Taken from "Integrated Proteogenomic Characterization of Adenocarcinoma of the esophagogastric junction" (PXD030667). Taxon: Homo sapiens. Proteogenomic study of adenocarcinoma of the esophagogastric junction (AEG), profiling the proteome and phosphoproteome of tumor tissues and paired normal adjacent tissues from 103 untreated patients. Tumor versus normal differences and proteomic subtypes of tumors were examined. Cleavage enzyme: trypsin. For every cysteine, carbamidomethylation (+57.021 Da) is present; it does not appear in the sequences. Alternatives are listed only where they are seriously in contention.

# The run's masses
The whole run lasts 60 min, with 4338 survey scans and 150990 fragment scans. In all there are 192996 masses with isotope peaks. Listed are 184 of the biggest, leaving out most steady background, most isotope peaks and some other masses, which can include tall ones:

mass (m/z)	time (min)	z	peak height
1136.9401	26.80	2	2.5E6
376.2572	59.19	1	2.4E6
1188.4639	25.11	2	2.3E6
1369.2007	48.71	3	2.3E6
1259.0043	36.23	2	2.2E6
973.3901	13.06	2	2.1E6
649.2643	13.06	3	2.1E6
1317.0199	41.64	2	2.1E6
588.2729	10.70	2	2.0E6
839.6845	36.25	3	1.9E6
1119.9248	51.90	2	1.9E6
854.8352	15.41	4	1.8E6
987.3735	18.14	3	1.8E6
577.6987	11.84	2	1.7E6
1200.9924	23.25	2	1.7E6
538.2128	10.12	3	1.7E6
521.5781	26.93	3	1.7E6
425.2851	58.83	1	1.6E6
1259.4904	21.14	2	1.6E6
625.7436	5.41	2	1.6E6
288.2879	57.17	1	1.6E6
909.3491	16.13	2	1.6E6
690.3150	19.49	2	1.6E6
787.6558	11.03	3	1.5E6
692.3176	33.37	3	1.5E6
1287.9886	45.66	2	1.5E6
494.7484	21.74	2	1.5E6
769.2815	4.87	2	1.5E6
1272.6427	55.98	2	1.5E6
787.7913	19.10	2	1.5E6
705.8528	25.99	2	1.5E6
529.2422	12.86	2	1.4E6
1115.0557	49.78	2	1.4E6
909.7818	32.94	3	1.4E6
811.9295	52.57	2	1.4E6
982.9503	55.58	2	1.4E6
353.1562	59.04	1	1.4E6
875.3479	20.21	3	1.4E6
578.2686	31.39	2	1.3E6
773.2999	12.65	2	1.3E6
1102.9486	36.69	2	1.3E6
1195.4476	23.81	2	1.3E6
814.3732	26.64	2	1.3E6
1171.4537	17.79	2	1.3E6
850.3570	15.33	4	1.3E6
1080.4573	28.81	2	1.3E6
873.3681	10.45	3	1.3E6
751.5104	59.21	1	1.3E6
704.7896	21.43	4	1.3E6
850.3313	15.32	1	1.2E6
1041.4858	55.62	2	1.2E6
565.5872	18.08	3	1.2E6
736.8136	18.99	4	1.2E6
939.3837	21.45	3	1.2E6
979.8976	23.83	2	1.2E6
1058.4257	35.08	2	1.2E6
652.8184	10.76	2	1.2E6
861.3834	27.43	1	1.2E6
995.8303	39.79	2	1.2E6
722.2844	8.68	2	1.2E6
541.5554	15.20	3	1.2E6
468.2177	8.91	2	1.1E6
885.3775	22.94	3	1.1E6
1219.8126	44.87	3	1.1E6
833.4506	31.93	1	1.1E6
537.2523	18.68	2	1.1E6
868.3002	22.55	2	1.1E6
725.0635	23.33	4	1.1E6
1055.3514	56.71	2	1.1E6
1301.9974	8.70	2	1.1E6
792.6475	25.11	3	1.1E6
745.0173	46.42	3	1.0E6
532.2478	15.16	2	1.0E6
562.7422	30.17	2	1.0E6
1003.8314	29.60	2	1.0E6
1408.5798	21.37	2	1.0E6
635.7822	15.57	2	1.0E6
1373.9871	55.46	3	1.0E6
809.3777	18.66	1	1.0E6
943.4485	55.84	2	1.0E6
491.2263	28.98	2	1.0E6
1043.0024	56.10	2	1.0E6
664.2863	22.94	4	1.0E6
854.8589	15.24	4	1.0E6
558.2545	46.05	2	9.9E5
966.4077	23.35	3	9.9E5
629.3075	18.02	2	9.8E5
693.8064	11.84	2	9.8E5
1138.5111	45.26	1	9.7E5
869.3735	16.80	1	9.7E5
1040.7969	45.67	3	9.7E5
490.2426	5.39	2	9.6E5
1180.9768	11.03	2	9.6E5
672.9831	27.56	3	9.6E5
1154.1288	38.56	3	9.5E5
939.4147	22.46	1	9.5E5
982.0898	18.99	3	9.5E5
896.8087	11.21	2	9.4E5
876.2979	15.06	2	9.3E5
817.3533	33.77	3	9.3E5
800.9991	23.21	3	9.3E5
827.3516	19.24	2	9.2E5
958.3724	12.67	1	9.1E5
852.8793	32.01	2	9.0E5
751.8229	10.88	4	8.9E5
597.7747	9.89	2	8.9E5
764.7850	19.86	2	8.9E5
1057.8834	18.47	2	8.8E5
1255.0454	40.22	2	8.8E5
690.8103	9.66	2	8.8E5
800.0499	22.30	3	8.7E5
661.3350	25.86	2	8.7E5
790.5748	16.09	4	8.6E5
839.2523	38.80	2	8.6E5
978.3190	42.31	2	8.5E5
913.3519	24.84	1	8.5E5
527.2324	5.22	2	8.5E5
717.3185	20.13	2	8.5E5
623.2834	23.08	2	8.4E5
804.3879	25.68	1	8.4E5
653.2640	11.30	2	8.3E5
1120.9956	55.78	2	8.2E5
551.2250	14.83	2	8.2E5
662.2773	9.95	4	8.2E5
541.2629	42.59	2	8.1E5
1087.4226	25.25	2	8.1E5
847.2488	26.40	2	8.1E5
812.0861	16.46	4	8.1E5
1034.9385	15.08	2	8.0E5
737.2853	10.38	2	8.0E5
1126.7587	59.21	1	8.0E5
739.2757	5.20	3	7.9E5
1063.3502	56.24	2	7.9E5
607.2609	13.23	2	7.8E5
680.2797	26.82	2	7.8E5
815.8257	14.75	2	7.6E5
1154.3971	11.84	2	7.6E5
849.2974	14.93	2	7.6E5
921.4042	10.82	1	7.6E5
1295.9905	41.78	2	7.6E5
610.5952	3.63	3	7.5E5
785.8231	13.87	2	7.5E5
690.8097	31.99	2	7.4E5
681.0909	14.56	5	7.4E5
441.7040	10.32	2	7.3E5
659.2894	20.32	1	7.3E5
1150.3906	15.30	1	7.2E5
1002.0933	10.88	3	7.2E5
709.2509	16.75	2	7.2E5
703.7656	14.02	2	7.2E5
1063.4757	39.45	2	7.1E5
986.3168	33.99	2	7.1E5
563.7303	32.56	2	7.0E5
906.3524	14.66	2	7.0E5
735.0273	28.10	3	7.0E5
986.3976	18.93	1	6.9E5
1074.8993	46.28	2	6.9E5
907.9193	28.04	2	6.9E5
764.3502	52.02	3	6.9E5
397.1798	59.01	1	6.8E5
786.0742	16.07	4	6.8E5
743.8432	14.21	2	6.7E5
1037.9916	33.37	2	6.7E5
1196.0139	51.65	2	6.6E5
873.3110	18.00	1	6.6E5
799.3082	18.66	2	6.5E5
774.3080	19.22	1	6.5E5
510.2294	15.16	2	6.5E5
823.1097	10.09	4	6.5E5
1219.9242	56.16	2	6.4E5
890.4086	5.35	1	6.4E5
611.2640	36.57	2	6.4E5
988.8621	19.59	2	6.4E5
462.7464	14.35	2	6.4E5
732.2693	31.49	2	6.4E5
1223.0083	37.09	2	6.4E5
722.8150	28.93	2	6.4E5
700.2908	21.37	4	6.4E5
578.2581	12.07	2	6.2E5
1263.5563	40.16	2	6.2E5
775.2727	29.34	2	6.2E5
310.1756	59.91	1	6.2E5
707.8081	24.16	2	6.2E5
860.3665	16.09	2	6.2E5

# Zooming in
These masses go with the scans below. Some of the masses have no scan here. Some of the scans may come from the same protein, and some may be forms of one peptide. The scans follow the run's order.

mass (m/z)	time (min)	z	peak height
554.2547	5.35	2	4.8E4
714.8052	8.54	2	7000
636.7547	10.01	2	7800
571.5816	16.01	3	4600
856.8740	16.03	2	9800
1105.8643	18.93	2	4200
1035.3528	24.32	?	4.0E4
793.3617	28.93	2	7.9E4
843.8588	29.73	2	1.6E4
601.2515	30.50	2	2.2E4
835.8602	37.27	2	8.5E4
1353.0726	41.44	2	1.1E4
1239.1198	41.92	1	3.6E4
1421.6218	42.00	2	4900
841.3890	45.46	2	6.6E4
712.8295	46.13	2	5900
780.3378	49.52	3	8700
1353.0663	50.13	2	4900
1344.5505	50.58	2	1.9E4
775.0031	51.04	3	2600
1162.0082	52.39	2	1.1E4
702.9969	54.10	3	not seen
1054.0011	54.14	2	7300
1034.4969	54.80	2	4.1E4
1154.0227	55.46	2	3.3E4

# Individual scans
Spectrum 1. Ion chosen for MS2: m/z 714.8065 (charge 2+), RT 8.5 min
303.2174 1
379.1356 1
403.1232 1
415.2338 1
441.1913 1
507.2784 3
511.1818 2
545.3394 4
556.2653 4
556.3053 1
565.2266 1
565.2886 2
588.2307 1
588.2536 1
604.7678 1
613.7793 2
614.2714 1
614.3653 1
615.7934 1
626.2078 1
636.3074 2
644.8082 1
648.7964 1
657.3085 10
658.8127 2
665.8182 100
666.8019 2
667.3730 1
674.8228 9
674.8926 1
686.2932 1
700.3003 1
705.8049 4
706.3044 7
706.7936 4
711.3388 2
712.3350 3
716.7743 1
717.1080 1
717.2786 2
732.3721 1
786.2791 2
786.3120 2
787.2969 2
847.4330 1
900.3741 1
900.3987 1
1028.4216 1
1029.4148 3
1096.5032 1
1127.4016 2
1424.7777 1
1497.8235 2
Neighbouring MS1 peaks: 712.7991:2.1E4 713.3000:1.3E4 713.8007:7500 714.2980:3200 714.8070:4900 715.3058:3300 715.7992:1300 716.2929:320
Likeliest peptide: SDDNRES(+79.97)LEKR
Confidence: 0.99
Source protein: UMP-CMP kinase (CMPK1, P30085)
Peak annotations: y3-NH3 (415.2338); y8-H3PO4++ (507.2784); y4 (545.3394); y8++ (556.2653); b5 (588.2307); y9-H2O++ (604.7678); y9++ (613.7793); y5-H3PO4 (614.3653); precursor-H3PO4++ (665.8182); precursor-H2O++ (705.8049); precursor-H2O++ iso1 (706.3044); y5 (712.3350); b6 (717.2786); b9-H3PO4 (1028.4216)

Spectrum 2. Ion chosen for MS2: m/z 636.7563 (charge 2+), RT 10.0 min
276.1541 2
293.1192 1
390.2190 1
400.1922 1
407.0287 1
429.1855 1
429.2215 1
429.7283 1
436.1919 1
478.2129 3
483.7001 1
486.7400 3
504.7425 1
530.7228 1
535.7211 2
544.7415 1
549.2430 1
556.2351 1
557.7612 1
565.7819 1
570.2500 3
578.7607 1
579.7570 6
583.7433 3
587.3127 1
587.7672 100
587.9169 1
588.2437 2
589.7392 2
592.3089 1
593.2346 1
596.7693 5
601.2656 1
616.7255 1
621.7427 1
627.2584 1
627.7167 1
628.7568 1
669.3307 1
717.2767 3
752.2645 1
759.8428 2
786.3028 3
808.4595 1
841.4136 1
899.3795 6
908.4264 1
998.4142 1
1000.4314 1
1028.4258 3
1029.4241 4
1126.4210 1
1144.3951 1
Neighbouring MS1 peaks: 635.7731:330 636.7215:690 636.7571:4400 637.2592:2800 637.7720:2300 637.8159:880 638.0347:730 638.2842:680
Against scan 1, the neutral mass is about 156.10 Da lighter. The peaks in common include that scan's b5 and b6. Moved by the same mass, divided by the ion's charge: that scan's y5 to 556.2351 (y4 here), y8++ to 478.2129 (y7++ here), y9++ to 535.7211 (y8++ here).
Likeliest peptide: SDDNRES(+79.97)LEK
Confidence: 0.99
Source protein: UMP-CMP kinase (CMPK1, P30085)
Peak annotations: y2 (276.1541); int(NRE) (400.1922); y7-H3PO4++ (429.2215); y7++ (478.2129); y8-H3PO4++ (486.7400); y8++ (535.7211); y4 (556.2351); y5-H3PO4 (587.3127); precursor-H3PO4++ (587.7672); b5 (588.2437); y9++ (593.2346); b6 (717.2767); b7-H3PO4 (786.3028); b8-H3PO4 (899.3795); b9-H3PO4 (1028.4258); b9 (1126.4210)

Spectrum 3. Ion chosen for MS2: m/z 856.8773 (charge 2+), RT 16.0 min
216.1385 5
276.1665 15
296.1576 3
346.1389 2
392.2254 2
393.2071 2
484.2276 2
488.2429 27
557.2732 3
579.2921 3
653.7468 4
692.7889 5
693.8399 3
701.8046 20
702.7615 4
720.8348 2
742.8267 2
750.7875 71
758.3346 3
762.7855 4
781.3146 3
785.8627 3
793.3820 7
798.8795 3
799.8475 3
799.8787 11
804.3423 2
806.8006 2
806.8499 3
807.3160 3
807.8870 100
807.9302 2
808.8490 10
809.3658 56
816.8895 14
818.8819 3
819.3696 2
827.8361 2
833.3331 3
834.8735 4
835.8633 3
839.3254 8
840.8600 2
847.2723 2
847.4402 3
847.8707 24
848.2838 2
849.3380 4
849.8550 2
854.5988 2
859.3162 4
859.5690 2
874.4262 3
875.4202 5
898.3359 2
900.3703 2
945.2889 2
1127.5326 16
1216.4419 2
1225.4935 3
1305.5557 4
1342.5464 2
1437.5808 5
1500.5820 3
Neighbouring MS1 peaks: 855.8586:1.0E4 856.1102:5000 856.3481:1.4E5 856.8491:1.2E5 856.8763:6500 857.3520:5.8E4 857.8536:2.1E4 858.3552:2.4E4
Likeliest peptide: TEVSETARPSS(+79.97)PDTR
Confidence: 0.85
Source protein: Zinc finger BED domain-containing protein 4 (ZBED4, O75132)
Peak annotations: y2 (276.1665); y4 (488.2429); y5-H3PO4 (557.2732); b14-H3PO4++ (720.8348); precursor-H3PO4++ (807.8870); y7 (839.3254); precursor-H2O++ (847.8707); b8 (874.4262); b11-H3PO4 (1127.5326); b11 (1225.4935); b12-NH3 (1305.5557); b13 (1437.5808)

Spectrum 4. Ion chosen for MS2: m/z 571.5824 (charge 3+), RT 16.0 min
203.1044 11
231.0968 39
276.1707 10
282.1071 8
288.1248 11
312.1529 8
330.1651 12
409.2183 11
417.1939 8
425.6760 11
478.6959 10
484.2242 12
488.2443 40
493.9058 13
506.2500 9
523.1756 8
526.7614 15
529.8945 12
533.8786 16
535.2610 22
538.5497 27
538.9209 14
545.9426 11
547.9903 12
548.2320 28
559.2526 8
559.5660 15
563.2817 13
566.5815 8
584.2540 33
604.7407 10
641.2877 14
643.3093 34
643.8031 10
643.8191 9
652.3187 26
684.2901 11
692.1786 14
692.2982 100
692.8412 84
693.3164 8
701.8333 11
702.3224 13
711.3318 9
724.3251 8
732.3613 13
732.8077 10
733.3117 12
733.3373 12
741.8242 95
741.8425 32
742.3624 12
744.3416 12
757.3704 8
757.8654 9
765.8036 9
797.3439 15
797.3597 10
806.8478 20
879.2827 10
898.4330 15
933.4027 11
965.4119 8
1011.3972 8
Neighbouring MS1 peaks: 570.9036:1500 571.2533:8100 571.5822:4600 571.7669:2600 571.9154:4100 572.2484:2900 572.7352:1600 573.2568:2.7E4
Likeliest peptide: TEVSETARPSS(+79.97)PDTR
Confidence: 0.75
Runners-up: TEVSETARPS(+79.97)SPDTR 0.15; TEVSET(+79.97)ARPSSPDTR 0.05
Source protein: Zinc finger BED domain-containing protein 4 (ZBED4, O75132)
Peak annotations for the first candidate: a2 (203.1044); b2 (231.0968); y2 (276.1707); b3-H2O (312.1529); b3 (330.1651); b4 (417.1939); y4 (488.2443); precursor-H3PO4+++ (538.9209); y10++ (584.2540); b11-NH3++ (604.7407); y12-H3PO4++ (643.3093); y12++ (692.2982); y13-H3PO4++ (692.8412); y13-NH3++ (733.3117); y13++ (741.8242); y14-H3PO4++ (757.3704); y14-H3PO4++ iso1 (757.8654); y14-H2O++ (797.3439)

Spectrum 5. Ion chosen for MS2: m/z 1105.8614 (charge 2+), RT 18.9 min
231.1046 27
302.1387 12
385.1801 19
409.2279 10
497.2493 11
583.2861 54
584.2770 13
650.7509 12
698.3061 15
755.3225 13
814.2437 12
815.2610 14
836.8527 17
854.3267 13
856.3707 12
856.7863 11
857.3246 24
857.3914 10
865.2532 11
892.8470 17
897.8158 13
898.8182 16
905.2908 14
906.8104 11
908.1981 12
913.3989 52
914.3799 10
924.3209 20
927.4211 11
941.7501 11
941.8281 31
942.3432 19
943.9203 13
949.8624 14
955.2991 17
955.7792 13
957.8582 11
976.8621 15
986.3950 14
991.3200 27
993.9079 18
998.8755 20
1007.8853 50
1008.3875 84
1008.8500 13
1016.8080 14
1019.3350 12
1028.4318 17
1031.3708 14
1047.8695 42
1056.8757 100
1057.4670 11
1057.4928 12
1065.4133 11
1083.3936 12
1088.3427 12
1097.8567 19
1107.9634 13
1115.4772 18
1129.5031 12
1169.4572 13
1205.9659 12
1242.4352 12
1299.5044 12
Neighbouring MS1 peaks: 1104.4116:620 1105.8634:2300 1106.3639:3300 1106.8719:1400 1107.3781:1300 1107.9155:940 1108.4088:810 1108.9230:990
Likeliest peptide: TEAT(+79.97)ESDS(+79.97)DSDGTGDSSYAR
Confidence: 0.30
Runners-up: TEAT(+79.97)ESDSDS(+79.97)DGTGDSSYAR 0.20; TEATES(+79.97)DSDS(+79.97)DGTGDSSYAR 0.20; TEATES(+79.97)DS(+79.97)DSDGTGDSSYAR 0.20
Source protein: Zinc finger CCCH-type with G patch domain-containing protein (ZGPAT, Q8N5A5)
Peak annotations for the first candidate: b3 (302.1387); y5 (583.2861); y6 (698.3061); y7 (755.3225); b7 (814.2437); y8 (856.3707); y9 (913.3989); y18-H3PO4++ (941.8281); y17++ (955.2991); y10 (1028.4318); precursor-H3PO4++ (1056.8757); y11 (1115.4772); y13-H3PO4 (1299.5044)

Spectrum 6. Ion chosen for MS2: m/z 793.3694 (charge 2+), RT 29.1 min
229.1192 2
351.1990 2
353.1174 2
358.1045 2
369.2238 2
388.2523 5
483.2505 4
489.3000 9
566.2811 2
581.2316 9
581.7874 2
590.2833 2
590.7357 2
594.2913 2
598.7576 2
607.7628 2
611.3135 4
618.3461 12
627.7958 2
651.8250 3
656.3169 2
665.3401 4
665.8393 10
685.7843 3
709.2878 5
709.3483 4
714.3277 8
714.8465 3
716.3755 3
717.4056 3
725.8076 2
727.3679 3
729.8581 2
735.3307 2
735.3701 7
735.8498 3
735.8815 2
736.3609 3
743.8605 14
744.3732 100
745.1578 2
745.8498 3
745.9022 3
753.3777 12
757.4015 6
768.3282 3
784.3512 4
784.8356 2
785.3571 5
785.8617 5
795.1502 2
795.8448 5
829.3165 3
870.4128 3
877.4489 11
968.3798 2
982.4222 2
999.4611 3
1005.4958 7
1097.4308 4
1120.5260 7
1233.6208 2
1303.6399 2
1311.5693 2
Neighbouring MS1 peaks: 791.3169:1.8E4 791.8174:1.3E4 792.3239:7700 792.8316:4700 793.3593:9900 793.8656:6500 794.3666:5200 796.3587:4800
Likeliest peptide: GKS(+79.97)LDQCVETLQK
Confidence: 0.99
Source protein: Zinc finger CCCH-type with G patch domain-containing protein (ZGPAT, Q8N5A5)
Peak annotations: int(LD) (229.1192); b3 (353.1174); y3 (388.2523); b5-H3PO4 (483.2505); y4 (489.3000); b5 (581.2316); b10-H2O++ (590.7357); b6-H3PO4 (611.3135); y5 (618.3461); y11-H3PO4++ (651.8250); b6 (709.2878); y6 (717.4056); precursor-H3PO4++ (744.3732); precursor-H2O++ (784.3512); b8-H3PO4 (870.4128); y7 (877.4489); b8 (968.3798); b9-H3PO4 (999.4611); y8 (1005.4958); b9 (1097.4308); y9 (1120.5260); y10 (1233.6208); b11 (1311.5693)

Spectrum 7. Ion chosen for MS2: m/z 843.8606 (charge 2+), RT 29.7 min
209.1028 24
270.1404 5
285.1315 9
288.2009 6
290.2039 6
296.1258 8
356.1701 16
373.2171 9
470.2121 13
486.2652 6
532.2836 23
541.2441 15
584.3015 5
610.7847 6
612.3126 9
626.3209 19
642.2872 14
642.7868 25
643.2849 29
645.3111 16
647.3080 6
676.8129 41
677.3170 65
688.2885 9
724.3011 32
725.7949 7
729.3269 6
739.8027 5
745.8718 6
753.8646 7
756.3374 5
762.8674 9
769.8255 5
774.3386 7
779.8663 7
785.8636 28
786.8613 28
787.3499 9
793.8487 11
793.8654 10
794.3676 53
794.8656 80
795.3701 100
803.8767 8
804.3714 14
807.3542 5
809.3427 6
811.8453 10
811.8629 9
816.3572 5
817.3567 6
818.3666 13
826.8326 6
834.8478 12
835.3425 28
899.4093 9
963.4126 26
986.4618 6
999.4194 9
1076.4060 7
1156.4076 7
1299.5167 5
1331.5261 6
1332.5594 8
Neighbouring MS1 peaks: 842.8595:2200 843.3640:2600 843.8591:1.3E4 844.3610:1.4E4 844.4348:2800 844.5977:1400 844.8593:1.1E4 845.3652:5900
Likeliest peptide: AHFNAM(+15.99)FQPSS(+79.97)PTR
Confidence: 0.75
Runners-up: AHFNAM(+15.99)FQPS(+79.97)SPTR 0.25
Source protein: General transcription factor 3C polypeptide 2 (GTF3C2, Q8WUA4)
Peak annotations for the first candidate: b2 (209.1028); b3 (356.1701); y3 (373.2171); b4 (470.2121); b5 (541.2441); y6-H3PO4 (626.3209); b6 (688.2885); y6 (724.3011); y12++ (739.8027); precursor-H3PO4++ (794.8656); precursor-H3PO4++ iso1 (795.3701); a7 (807.3542); b7-H2O (817.3567); precursor-H2O++ (834.8478); b7 (835.3425); b8-CH4SO (899.4093); b8 (963.4126); y8 (999.4194); y11 (1331.5261)

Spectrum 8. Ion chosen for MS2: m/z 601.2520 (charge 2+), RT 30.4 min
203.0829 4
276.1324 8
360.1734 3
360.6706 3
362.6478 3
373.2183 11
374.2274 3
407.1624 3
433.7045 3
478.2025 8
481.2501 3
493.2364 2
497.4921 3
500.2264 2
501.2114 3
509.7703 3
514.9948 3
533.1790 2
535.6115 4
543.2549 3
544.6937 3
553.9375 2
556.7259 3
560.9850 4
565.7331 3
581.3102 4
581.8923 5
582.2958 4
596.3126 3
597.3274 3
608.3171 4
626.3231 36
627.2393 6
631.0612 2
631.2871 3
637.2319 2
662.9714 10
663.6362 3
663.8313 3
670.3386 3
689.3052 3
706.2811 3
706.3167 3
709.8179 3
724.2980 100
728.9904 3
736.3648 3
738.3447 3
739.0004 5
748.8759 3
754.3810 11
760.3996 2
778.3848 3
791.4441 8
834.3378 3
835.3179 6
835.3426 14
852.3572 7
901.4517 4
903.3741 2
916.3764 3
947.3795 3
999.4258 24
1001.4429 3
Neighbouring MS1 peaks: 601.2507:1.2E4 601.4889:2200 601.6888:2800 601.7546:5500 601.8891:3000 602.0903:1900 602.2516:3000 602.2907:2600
Likeliest peptide: AMFQPSS(+79.97)PTR
Confidence: 0.85
Runners-up: AMFQPS(+79.97)SPTR 0.15
Source protein: General transcription factor 3C polypeptide 2 (GTF3C2, Q8WUA4)
Peak annotations for the first candidate: b2 (203.0829); int(FQ) (276.1324); y6++ (362.6478); y3 (373.2183); b4 (478.2025); y8++ (500.2264); y9-H2O++ (556.7259); y9++ (565.7331); y6-H3PO4 (626.3231); y5 (627.2393); y6-H2O (706.2811); y6 (724.2980); y7-H3PO4 (754.3810); y7-H2O (834.3378); y7-NH3 (835.3426); y7 (852.3572); y8-H3PO4 (901.4517); y8 (999.4258)

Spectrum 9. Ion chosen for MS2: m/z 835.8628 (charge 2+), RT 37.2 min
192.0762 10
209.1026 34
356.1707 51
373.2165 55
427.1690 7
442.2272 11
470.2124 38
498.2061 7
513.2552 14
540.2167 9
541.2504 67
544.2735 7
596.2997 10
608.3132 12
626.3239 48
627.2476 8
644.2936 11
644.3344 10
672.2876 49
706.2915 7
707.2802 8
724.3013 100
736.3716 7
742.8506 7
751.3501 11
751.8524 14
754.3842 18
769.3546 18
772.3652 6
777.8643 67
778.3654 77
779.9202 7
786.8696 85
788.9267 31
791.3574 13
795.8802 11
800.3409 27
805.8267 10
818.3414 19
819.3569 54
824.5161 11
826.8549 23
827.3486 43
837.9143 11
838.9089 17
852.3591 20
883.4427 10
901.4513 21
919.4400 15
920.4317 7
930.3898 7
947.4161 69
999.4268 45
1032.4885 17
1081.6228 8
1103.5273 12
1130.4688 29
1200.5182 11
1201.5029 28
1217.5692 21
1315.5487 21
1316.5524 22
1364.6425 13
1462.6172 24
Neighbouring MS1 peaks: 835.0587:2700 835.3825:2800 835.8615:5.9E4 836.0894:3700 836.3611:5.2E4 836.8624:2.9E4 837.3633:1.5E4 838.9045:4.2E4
Compared with scan 8, the neutral mass is about 469.22 Da heavier. The peaks in common include that scan's y3, y5, y6, y7 and y8. Moved by the same mass, divided by the ion's charge: that scan's b4 to 947.4161 (b8 here), y9++ to 800.3409 (y13++ here).
Likeliest peptide: AHFNAMFQPSS(+79.97)PTR
Confidence: 0.98
Source protein: General transcription factor 3C polypeptide 2 (GTF3C2, Q8WUA4)
Peak annotations: b2 (209.1026); b3 (356.1707); y3 (373.2165); b4 (470.2124); a5 (513.2552); y4 (540.2167); b5 (541.2504); y6-H3PO4 (626.3239); y5 (627.2476); a6 (644.2936); b6 (672.2876); y6-H2O (706.2915); y6-NH3 (707.2802); y6 (724.3013); y13-H3PO4++ (751.3501); y13-H3PO4++ iso1 (751.8524); y7-H3PO4 (754.3842); precursor-H3PO4++ (786.8696); y13++ (800.3409); b7 (819.3569); precursor-H2O++ (826.8549); precursor-NH3++ (827.3486); y7 (852.3591); y8-H3PO4 (901.4513); b8-NH3 (930.3898); b8 (947.4161); y8 (999.4268); y9-H3PO4 (1032.4885); y10-H3PO4 (1103.5273); y9 (1130.4688); b11-H3PO4 (1200.5182); y10 (1201.5029); y11-H3PO4 (1217.5692); y11 (1315.5487); y11 iso1 (1316.5524); y12-H3PO4 (1364.6425); y12 (1462.6172)

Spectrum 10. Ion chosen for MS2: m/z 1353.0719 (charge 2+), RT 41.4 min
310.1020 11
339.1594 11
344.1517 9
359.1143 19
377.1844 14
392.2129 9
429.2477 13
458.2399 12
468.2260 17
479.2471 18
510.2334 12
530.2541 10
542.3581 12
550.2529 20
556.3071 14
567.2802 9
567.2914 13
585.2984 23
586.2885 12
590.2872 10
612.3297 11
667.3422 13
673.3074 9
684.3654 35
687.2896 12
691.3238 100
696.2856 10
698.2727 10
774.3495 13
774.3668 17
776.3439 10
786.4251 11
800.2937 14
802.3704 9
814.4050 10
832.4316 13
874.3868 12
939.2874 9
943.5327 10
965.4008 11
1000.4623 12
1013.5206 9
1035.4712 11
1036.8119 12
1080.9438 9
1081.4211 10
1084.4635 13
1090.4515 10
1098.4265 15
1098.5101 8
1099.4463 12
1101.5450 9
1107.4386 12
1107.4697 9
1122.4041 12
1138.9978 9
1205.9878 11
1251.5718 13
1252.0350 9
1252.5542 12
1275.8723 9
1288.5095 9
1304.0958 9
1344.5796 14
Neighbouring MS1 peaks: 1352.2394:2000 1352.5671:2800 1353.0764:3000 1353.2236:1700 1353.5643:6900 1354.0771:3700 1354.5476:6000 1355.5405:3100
Likeliest peptide: QSQIQVFEDGADTTSPET(+79.97)PDSSASK
Confidence: 0.90
Source protein: Dynactin subunit 1 (DCTN1, Q14203)
Peak annotations: b3 (344.1517); y4 (392.2129); y5 (479.2471); b5-H2O (567.2914); b5 (585.2984); b6-NH3 (667.3422); y7-H2O (673.3074); b6 (684.3654); y7 (691.3238); y8-H3PO4 (774.3668); b7-NH3 (814.4050); y10-H3PO4 (1000.4623); y10 (1098.4265); precursor-H3PO4++ (1304.0958)

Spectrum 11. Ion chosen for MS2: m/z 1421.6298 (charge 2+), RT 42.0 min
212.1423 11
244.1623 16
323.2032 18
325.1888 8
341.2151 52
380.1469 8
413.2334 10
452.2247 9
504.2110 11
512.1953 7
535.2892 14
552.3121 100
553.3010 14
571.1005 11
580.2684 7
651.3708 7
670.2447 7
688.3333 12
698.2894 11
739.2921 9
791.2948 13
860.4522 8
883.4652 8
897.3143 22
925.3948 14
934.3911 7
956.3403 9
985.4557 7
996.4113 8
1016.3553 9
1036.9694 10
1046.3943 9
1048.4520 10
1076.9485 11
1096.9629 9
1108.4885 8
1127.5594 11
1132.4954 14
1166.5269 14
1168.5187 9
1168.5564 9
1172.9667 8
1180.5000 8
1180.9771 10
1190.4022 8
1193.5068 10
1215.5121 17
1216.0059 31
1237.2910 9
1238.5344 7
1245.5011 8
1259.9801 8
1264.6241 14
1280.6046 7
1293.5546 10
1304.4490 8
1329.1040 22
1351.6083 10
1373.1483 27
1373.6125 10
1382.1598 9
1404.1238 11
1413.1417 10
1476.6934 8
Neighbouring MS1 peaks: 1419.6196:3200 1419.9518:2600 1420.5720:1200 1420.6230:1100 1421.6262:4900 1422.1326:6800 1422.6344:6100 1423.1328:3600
Likeliest peptide: ADLIPYQDS(+79.97)PEGPDHSSASSGVPNPPK
Confidence: 0.85
Source protein: General transcription factor 3C polypeptide 2 (GTF3C2, Q8WUA4)
Peak annotations: y2 (244.1623); y3-H2O (323.2032); y3 (341.2151); b4 (413.2334); y5-NH3 (535.2892); y5 (552.3121); y6 (651.3708); b9-H3PO4 (985.4557); y21-NH3++ (1076.9485); b22-H3PO4++ (1096.9629); y12 (1127.5594); y23-H3PO4++ (1166.5269); b10 (1180.5000); y23++ (1215.5121); y23++ iso1 (1216.0059); y13 (1264.6241); precursor-NH3++ (1413.1417); y15 (1476.6934)

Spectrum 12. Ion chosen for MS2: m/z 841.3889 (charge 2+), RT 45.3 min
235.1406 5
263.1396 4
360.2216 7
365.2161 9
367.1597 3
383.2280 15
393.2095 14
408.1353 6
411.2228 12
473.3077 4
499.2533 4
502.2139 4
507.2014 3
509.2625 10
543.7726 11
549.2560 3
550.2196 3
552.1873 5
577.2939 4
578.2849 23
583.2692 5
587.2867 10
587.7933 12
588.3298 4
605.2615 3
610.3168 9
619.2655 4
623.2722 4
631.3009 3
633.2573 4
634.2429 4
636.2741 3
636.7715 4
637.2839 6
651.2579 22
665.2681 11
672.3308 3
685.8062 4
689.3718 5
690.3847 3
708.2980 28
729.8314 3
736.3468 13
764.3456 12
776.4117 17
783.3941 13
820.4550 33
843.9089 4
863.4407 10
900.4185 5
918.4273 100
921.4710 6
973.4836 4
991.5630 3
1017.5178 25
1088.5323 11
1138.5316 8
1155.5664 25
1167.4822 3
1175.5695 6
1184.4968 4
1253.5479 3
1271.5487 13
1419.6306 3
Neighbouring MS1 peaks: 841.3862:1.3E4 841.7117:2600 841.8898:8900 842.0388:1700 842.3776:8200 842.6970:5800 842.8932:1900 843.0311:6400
Likeliest peptide: (-17.03)-QISVSS(+79.97)PGSSTDINVK
Confidence: 0.99
Source protein: Hepatocyte nuclear factor 4-gamma (HNF4G, Q14541)
Peak annotations: y3 (360.2216); a4 (383.2280); b4-H2O (393.2095); b4 (411.2228); y4 (473.3077); y10++ (509.2625); y11-H3PO4++ (543.7726); y12-H3PO4++ (587.2867); y12-H3PO4++ iso1 (587.7933); y5 (588.3298); y12++ (636.2741); y12++ iso1 (636.7715); y13++ (685.8062); y6 (689.3718); y7 (776.4117); y8 (863.4407); y10 (1017.5178); y11-NH3 (1167.4822); y11 (1184.4968); y12-H2O (1253.5479); y12 (1271.5487)

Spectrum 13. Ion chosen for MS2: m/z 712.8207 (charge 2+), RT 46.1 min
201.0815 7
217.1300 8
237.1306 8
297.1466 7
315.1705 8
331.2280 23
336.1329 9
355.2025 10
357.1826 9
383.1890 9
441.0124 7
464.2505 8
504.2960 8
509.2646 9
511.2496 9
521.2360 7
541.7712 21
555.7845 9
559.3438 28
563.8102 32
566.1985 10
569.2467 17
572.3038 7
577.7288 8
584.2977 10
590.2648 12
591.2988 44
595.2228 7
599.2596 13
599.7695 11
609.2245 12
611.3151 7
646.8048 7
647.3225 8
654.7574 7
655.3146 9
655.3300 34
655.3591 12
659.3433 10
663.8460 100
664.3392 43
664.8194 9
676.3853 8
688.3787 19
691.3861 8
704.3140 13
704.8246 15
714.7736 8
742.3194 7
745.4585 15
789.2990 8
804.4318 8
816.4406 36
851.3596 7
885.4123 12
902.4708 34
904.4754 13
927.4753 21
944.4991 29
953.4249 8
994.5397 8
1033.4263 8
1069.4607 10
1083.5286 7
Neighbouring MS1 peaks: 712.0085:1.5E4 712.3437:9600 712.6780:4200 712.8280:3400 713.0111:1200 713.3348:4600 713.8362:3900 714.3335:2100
Likeliest peptide: AES(+79.97)LQQEVEALK
Confidence: 0.90
Source protein: Dynactin subunit 1 (DCTN1, Q14203)
Peak annotations: y3 (331.2280); b4-H3PO4 (383.1890); b5-H3PO4 (511.2496); y5 (559.3438); y10-H3PO4++ (563.8102); b5 (609.2245); precursor-H3PO4++ (663.8460); y6 (688.3787); precursor-NH3++ (704.3140); y7 (816.4406); y8-NH3 (927.4753); y8 (944.4991)

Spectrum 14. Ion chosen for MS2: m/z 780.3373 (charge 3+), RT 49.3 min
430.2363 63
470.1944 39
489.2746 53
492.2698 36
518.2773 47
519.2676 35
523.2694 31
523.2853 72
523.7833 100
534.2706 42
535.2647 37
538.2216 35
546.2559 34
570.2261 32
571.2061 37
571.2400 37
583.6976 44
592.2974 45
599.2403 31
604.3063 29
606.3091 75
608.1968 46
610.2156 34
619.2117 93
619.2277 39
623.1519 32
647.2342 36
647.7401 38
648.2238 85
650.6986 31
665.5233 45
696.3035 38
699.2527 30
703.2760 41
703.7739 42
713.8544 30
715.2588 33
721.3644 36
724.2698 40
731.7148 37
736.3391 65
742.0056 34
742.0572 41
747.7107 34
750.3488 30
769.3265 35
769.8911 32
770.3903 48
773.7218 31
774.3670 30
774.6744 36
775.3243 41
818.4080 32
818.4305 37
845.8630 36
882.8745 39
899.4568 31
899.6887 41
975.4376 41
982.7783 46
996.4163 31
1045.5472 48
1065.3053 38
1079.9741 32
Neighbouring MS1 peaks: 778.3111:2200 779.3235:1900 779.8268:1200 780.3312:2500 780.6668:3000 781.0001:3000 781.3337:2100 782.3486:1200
Likeliest peptide: QM(+15.99)NM(+15.99)S(+79.97)PPPGNAGPVIMSIEEK
Confidence: 0.90
Source protein: Isoform 3 of Bcl-2-like protein 2 (BCL2L2, Q92843-2) (or a close relative)
Peak annotations: y4 (518.2773); y9++ (523.2853); y14++ (721.3644); y6 (736.3391); y15++ (769.8911); y15++ iso1 (770.3903); precursor-NH3+++ (774.6744); y16++ (818.4305); y18++ (975.4376); y9 (1045.5472)

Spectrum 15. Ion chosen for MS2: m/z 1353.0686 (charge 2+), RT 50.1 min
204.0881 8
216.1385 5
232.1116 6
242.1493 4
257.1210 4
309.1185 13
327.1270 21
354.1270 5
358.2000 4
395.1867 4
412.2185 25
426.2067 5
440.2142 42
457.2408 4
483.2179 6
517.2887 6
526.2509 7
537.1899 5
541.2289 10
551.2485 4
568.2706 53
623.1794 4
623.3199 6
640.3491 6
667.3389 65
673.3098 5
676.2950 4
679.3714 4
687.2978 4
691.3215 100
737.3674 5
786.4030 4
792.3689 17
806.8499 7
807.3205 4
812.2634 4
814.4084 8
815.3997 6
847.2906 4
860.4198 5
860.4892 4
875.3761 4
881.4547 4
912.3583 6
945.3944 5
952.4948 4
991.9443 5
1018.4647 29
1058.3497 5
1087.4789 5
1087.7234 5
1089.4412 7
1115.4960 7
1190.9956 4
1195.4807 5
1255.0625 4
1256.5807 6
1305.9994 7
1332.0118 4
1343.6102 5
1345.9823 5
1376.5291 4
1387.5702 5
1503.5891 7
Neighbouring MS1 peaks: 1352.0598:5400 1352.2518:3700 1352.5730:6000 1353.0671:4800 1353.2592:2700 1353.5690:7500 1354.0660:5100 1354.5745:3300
Likeliest peptide: QSQIQVFEDGADTTS(+79.97)PETPDSSASK
Confidence: 0.85
Source protein: Dynactin subunit 1 (DCTN1, Q14203)
Peak annotations: int(QI) (242.1493); b3-NH3 (327.1270); b4-NH3 (440.2142); b4 (457.2408); b5-NH3 (568.2706); b6-NH3 (667.3389); y7-H2O (673.3098); y7 (691.3215); y8 (792.3689); y16-NH3++ (807.3205); b7-NH3 (814.4084); y10 (1018.4647); y11-H3PO4 (1087.4789); b10-NH3 (1115.4960); y13 (1387.5702)

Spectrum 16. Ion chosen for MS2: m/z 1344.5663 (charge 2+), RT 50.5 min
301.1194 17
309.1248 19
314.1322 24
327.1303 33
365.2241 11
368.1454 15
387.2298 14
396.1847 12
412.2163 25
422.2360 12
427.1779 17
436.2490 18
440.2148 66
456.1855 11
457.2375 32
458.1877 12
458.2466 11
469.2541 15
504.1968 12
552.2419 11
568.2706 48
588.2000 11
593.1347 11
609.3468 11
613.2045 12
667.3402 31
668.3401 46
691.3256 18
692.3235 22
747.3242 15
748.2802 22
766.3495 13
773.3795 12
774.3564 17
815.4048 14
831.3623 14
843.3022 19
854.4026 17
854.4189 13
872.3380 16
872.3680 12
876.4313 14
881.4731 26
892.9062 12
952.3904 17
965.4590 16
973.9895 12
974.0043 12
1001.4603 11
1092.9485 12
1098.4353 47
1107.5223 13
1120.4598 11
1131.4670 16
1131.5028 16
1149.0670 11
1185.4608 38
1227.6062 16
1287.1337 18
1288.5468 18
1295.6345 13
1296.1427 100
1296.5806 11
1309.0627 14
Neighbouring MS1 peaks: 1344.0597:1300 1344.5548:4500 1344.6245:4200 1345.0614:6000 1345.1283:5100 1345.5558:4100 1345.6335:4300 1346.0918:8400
Compared with scan 10, this peptide measures about 17.01 Da lighter. Recurring here: that scan's y7 and y10. Shifted by that mass: that scan's b6 to 667.3402.
Likeliest peptide: (-17.03)-QSQIQVFEDGADTTSPET(+79.97)PDSSASK
Confidence: 0.75
Runners-up: (-17.03)-QSQIQVFEDGADTTSPETPDSSAS(+79.97)K 0.05
Source protein: Dynactin subunit 1 (DCTN1, Q14203), if the peptide is right
Peak annotations for the first candidate: int(SPE) (314.1322); b3 (327.1303); a4 (412.2163); b4 (440.2148); int(SQIQ) (457.2375); int(PDSSA) (458.1877); b5 (568.2706); b6 (667.3402); y7 (691.3256); y8-H3PO4 (774.3564); y8 (872.3380); y10 (1098.4353); y11 (1185.4608)

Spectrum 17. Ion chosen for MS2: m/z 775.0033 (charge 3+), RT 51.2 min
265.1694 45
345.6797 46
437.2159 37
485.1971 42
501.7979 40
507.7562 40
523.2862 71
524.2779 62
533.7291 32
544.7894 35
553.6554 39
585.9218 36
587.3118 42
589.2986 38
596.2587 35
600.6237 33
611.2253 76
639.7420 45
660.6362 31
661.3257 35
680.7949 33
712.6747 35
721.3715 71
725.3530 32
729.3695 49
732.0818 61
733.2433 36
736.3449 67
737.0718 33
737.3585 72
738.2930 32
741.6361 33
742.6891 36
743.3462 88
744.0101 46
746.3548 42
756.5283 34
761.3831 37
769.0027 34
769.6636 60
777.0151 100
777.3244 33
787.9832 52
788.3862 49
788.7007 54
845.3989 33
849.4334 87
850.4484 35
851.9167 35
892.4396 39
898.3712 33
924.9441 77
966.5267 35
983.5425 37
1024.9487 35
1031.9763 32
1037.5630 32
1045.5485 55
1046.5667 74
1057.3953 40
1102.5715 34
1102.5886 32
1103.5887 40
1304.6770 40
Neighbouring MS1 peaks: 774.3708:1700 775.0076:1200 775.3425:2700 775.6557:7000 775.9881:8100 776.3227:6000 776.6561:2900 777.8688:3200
Against scan 14, this peptide measures about 16.00 Da lighter. Shared peaks include that scan's y6, y9, y9++ and y14++.
Likeliest peptide: QMNM(+15.99)S(+79.97)PPPGNAGPVIMSIEEK
Confidence: 0.50
Runners-up: QM(+15.99)NMS(+79.97)PPPGNAGPVIMSIEEK 0.35
Source protein: Isoform 3 of Bcl-2-like protein 2 (BCL2L2, Q92843-2) (or a close relative)
Peak annotations for the first candidate: y9++ (523.2862); y11++ (587.3118); y14++ (721.3715); y6 (736.3449); y15-NH3++ (761.3831); precursor-H2O+++ (769.0027); y7 (849.4334); y9 (1045.5485); y10 (1102.5886); y10 iso1 (1103.5887)

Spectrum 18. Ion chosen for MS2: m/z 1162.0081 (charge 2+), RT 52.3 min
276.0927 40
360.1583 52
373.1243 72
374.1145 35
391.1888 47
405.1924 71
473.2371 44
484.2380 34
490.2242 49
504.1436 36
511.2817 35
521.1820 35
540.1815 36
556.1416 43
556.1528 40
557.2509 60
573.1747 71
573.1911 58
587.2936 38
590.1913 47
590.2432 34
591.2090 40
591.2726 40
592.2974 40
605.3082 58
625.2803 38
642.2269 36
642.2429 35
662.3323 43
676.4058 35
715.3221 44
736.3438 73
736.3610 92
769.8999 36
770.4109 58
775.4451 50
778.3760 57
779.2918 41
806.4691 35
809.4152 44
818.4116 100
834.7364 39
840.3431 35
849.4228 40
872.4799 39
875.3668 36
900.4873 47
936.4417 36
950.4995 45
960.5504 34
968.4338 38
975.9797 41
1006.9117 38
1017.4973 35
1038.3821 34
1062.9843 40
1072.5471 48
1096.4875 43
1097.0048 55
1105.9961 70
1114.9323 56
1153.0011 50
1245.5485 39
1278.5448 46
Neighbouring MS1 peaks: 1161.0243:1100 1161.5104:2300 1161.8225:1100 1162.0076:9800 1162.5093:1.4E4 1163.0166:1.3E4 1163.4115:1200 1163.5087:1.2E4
Likeliest peptide: QMNM(+15.99)S(+79.97)PPPGNAGPVIMSIEEK
Confidence: 0.75
Runners-up: QM(+15.99)NMS(+79.97)PPPGNAGPVIMSIEEK 0.10
Source protein: Isoform 3 of Bcl-2-like protein 2 (BCL2L2, Q92843-2) (or a close relative)
Peak annotations for the first candidate: y3 (405.1924); b4-NH3 (504.1436); b4 (521.1820); y5-H2O (587.2936); b5-H3PO4 (590.1913); y5 (605.3082); y6 (736.3610); y15++ (769.8999); y16-H2O++ (809.4152); y16++ (818.4116); y7 (849.4228); precursor-H2O++ (1153.0011)

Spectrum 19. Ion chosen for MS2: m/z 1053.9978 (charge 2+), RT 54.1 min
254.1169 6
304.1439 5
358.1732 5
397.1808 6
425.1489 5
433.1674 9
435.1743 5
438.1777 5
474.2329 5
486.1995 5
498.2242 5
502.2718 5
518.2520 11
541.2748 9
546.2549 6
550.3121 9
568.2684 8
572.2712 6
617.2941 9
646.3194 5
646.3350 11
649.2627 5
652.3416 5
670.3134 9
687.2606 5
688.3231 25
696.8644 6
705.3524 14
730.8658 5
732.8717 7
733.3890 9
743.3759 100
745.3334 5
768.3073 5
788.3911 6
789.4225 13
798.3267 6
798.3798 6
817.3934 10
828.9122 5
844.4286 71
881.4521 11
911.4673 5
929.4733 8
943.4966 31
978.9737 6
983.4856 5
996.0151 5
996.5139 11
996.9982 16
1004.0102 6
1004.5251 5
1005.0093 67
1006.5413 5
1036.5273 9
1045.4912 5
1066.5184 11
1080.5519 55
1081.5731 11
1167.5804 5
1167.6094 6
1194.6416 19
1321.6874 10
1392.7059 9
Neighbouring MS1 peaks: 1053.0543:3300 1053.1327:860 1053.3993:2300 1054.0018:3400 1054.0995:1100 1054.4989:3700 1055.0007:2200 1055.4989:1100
Likeliest peptide: T(+79.97)FSDLAAQLHVTPGSAQQR
Confidence: 0.85
Runners-up: TFS(+79.97)DLAAQLHVTPGSAQQR 0.15
Source protein: Isoform 3 of Bcl-2-like protein 2 (BCL2L2, Q92843-2) (or a close relative)
Peak annotations for the first candidate: b4-H3PO4 (433.1674); y4 (502.2718); b5-H3PO4 (546.2549); y5-NH3 (572.2712); b6-H3PO4 (617.2941); y6 (646.3194); y12-H2O++ (652.3416); b7-H3PO4 (688.3231); y13++ (696.8644); y7 (743.3759); b7-H2O (768.3073); y8 (844.4286); y17-NH3++ (881.4521); b9-H3PO4 (929.4733); y9 (943.4966); precursor-H3PO4++ (1005.0093); precursor-NH3++ (1045.4912); b10-H3PO4 (1066.5184); y10 (1080.5519); y12 (1321.6874)

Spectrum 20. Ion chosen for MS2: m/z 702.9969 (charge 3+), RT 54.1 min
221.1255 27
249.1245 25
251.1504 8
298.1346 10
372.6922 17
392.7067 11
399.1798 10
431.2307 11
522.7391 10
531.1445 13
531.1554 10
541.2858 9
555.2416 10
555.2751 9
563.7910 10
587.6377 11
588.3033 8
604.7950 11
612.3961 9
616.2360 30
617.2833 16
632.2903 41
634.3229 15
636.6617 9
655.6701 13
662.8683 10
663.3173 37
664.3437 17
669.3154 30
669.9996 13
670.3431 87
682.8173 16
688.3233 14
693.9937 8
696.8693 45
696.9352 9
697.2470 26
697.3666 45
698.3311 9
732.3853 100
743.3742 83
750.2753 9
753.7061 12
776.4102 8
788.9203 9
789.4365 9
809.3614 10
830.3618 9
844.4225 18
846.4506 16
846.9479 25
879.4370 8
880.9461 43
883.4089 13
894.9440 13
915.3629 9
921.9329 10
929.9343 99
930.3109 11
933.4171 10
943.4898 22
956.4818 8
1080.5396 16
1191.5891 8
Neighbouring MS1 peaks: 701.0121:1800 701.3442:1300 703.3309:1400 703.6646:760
The same neutral mass as scan 19, in a different charge state and at about the same time. A modification may sit on another residue here, which would move the fragments between the two sites. Shared peaks include scan 19's y7, y8, y9, y10 and y13++.
Likeliest peptide: TFS(+79.97)DLAAQLHVTPGSAQQR
Confidence: 0.99
Source protein: Isoform 3 of Bcl-2-like protein 2 (BCL2L2, Q92843-2) (or a close relative)
Peak annotations: a2 (221.1255); b2 (249.1245); int(LH) (251.1504); y3 (431.2307); b4 (531.1445); y11-H2O++ (588.3033); b6-H3PO4 (617.2833); b11++ (632.2903); y18+++ (669.3154); precursor-H3PO4+++ (670.3431); b12++ (682.8173); b7-H3PO4 (688.3233); y13++ (696.8693); b6-H2O (697.2470); y13++ iso1 (697.3666); y14++ (732.3853); y7 (743.3742); y15++ (788.9203); b16-NH3++ (830.3618); y8 (844.4225); y16++ (846.4506); y16++ iso1 (846.9479); y17-H3PO4++ (880.9461); y17++ (929.9343); y9 (943.4898); y10 (1080.5396)

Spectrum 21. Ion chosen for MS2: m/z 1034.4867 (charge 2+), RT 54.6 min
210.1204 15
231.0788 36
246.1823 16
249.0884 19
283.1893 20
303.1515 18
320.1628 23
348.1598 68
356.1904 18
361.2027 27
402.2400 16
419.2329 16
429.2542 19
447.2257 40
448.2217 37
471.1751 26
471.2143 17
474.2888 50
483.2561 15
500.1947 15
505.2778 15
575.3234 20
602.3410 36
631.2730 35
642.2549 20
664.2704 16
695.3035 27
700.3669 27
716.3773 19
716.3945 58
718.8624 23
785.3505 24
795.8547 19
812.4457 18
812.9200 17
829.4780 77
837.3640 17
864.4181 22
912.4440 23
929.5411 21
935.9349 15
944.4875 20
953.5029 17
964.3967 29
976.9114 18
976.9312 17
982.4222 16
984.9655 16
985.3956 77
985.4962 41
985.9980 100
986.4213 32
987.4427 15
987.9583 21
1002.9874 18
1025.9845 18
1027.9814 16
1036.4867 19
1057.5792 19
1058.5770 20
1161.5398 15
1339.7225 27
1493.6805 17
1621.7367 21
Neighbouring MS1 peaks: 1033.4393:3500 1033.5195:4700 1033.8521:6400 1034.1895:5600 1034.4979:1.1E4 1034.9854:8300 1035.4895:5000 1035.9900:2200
Likeliest peptide: M(+15.99)TVVDS(+79.97)PGQEVLNQLDVK
Confidence: 0.99
Source protein: General transcription factor 3C polypeptide 2 (GTF3C2, Q8WUA4)
Peak annotations: b2-H2O (231.0788); y2 (246.1823); b2 (249.0884); a3 (320.1628); b3 (348.1598); int(LNQ) (356.1904); y3 (361.2027); a4 (419.2329); b4 (447.2257); int(NQLD) (471.2143); y4 (474.2888); y5 (602.3410); b6-H3PO4 (631.2730); y6 (716.3945); b8-H3PO4 (785.3505); y7-NH3 (812.4457); y7 (829.4780); precursor-H3PO4++ (985.4962); precursor-NH3++ (1025.9845); y9 (1057.5792); y9 iso1 (1058.5770); y12 (1339.7225); y14 (1621.7367)

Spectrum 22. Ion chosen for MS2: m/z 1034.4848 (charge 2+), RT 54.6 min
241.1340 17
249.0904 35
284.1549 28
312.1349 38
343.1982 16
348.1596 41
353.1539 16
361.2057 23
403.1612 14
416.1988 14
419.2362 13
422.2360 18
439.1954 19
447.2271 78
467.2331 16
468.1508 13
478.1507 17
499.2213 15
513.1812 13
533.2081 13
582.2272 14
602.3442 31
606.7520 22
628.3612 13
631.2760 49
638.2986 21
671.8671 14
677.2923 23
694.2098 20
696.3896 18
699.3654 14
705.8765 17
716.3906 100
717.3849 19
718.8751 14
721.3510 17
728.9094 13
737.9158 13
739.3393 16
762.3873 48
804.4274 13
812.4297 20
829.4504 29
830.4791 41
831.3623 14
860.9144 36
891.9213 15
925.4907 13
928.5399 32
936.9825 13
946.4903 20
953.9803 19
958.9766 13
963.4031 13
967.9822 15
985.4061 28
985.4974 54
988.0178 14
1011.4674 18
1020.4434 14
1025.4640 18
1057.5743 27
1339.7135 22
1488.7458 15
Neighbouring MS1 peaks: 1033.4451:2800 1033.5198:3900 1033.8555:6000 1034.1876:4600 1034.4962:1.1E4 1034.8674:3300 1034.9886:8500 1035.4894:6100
The same precursor as scan 21 and at about the same time. The peaks in common include scan 21's b2, b3, b4, y3, y5, y6, y9 and y12.
Likeliest peptide: M(+15.99)TVVDS(+79.97)PGQEVLNQLDVK
Confidence: 0.99
Source protein: General transcription factor 3C polypeptide 2 (GTF3C2, Q8WUA4)
Peak annotations: b2 (249.0904); y3-H2O (343.1982); b3 (348.1596); y3 (361.2057); b4 (447.2271); y5 (602.3442); b6-H3PO4 (631.2760); y6-NH3 (699.3654); y6 (716.3906); y14-H3PO4++ (762.3873); y15++ (860.9144); y8 (928.5399); precursor-H3PO4++ (985.4974); precursor-H2O++ (1025.4640); y9 (1057.5743); y12 (1339.7135)

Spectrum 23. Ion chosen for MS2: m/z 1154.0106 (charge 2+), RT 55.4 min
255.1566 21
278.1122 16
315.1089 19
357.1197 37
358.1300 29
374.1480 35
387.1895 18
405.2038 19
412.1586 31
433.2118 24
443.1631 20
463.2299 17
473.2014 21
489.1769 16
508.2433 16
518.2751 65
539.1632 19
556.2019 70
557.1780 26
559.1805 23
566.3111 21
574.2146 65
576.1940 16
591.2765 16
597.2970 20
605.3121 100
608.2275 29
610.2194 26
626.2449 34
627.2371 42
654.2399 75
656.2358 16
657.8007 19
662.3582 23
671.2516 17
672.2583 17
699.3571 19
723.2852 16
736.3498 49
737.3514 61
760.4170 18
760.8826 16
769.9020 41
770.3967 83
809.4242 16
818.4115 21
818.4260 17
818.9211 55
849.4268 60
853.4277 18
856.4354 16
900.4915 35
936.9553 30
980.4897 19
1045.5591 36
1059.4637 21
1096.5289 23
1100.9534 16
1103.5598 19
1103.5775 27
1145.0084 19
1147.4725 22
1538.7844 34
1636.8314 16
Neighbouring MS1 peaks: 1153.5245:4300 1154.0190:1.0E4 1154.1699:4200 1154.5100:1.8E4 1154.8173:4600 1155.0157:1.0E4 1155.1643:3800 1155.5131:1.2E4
Against scan 14, the neutral mass is about 31.98 Da lighter. Shared peaks include scan 14's y4, y6, y9, y15++ and y16++.
Likeliest peptide: QMNMS(+79.97)PPPGNAGPVIMSIEEK
Confidence: 0.90
Source protein: Isoform 3 of Bcl-2-like protein 2 (BCL2L2, Q92843-2) (or a close relative)
Peak annotations: b3-NH3 (357.1197); b3 (374.1480); y3-H2O (387.1895); y3 (405.2038); int(PPPGN) (463.2299); y4 (518.2751); b5-H3PO4 (574.2146); y5 (605.3121); b6-H3PO4 (671.2516); y6 (736.3498); y15-H2O++ (760.8826); y15++ (769.9020); y16-H2O++ (809.4242); y16++ (818.4260); y7 (849.4268); y9 (1045.5591); precursor-H2O++ (1145.0084); y15 (1538.7844)

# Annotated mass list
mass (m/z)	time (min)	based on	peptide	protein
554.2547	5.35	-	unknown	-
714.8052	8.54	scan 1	SDDNRES(+79.97)LEKR	CMPK1
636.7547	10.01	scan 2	SDDNRES(+79.97)LEK	CMPK1
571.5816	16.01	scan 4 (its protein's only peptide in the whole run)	TEVSETARPSS(+79.97)PDTR (site uncertain)	ZBED4 (rests on one peptide)
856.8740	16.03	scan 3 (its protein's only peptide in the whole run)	TEVSETARPSS(+79.97)PDTR	ZBED4 (rests on one peptide)
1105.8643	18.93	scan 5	TEAT(+79.97)ESDS(+79.97)DSDGTGDSSYAR (site uncertain)	ZGPAT
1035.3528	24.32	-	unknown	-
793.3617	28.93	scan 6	GKS(+79.97)LDQCVETLQK	ZGPAT
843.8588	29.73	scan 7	AHFNAM(+15.99)FQPSS(+79.97)PTR (site uncertain)	GTF3C2
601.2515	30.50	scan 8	AMFQPSS(+79.97)PTR (site uncertain)	GTF3C2
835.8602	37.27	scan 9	AHFNAMFQPSS(+79.97)PTR	GTF3C2
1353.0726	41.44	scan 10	QSQIQVFEDGADTTSPET(+79.97)PDSSASK	DCTN1
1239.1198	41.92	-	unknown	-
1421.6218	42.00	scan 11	ADLIPYQDS(+79.97)PEGPDHSSASSGVPNPPK	GTF3C2
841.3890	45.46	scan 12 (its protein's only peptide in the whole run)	(-17.03)-QISVSS(+79.97)PGSSTDINVK	HNF4G (rests on one peptide)
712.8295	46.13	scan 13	AES(+79.97)LQQEVEALK	DCTN1
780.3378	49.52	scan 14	QM(+15.99)NM(+15.99)S(+79.97)PPPGNAGPVIMSIEEK	BCL2L2 (or a close relative)
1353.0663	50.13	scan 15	QSQIQVFEDGADTTS(+79.97)PETPDSSASK	DCTN1
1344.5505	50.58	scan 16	(-17.03)-QSQIQVFEDGADTTSPET(+79.97)PDSSASK (uncertain)	DCTN1, if the peptide is right
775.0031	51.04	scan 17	QMNM(+15.99)S(+79.97)PPPGNAGPVIMSIEEK (site uncertain)	BCL2L2 (or a close relative)
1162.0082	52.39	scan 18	QMNM(+15.99)S(+79.97)PPPGNAGPVIMSIEEK (site uncertain)	BCL2L2 (or a close relative)
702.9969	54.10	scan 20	TFS(+79.97)DLAAQLHVTPGSAQQR	BCL2L2 (or a close relative)
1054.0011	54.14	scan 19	T(+79.97)FSDLAAQLHVTPGSAQQR (site uncertain)	BCL2L2 (or a close relative)
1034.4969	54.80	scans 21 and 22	M(+15.99)TVVDS(+79.97)PGQEVLNQLDVK	GTF3C2
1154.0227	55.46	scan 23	QMNMS(+79.97)PPPGNAGPVIMSIEEK	BCL2L2 (or a close relative)

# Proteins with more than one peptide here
- Scans 1 and 2: 2 peptides of UMP-CMP kinase (CMPK1, P30085). These scans cover residues 141-151 of its 196 residues.
- Scans 5 and 6: 2 peptides of Zinc finger CCCH-type with G patch domain-containing protein (ZGPAT, Q8N5A5). These scans cover residues 271-290 and 371-383 of its 531 residues.
- Scans 7, 8, 9, 11, 21 and 22: 4 peptides of General transcription factor 3C polypeptide 2 (GTF3C2, Q8WUA4). These scans cover residues 20-37, 757-783 and 883-896 of its 911 residues.
- Scans 10, 13 and 15: 2 peptides of Dynactin subunit 1 (DCTN1, Q14203). These scans cover residues 91-115 and 318-329 of its 1278 residues. Scan 16 may belong here too.
- Scans 14, 17, 18, 19, 20 and 23: 2 peptides of Isoform 3 of Bcl-2-like protein 2 (BCL2L2, Q92843-2). These scans cover residues 60-78 and 173-193 of its 333 residues. Each could also come from a close relative.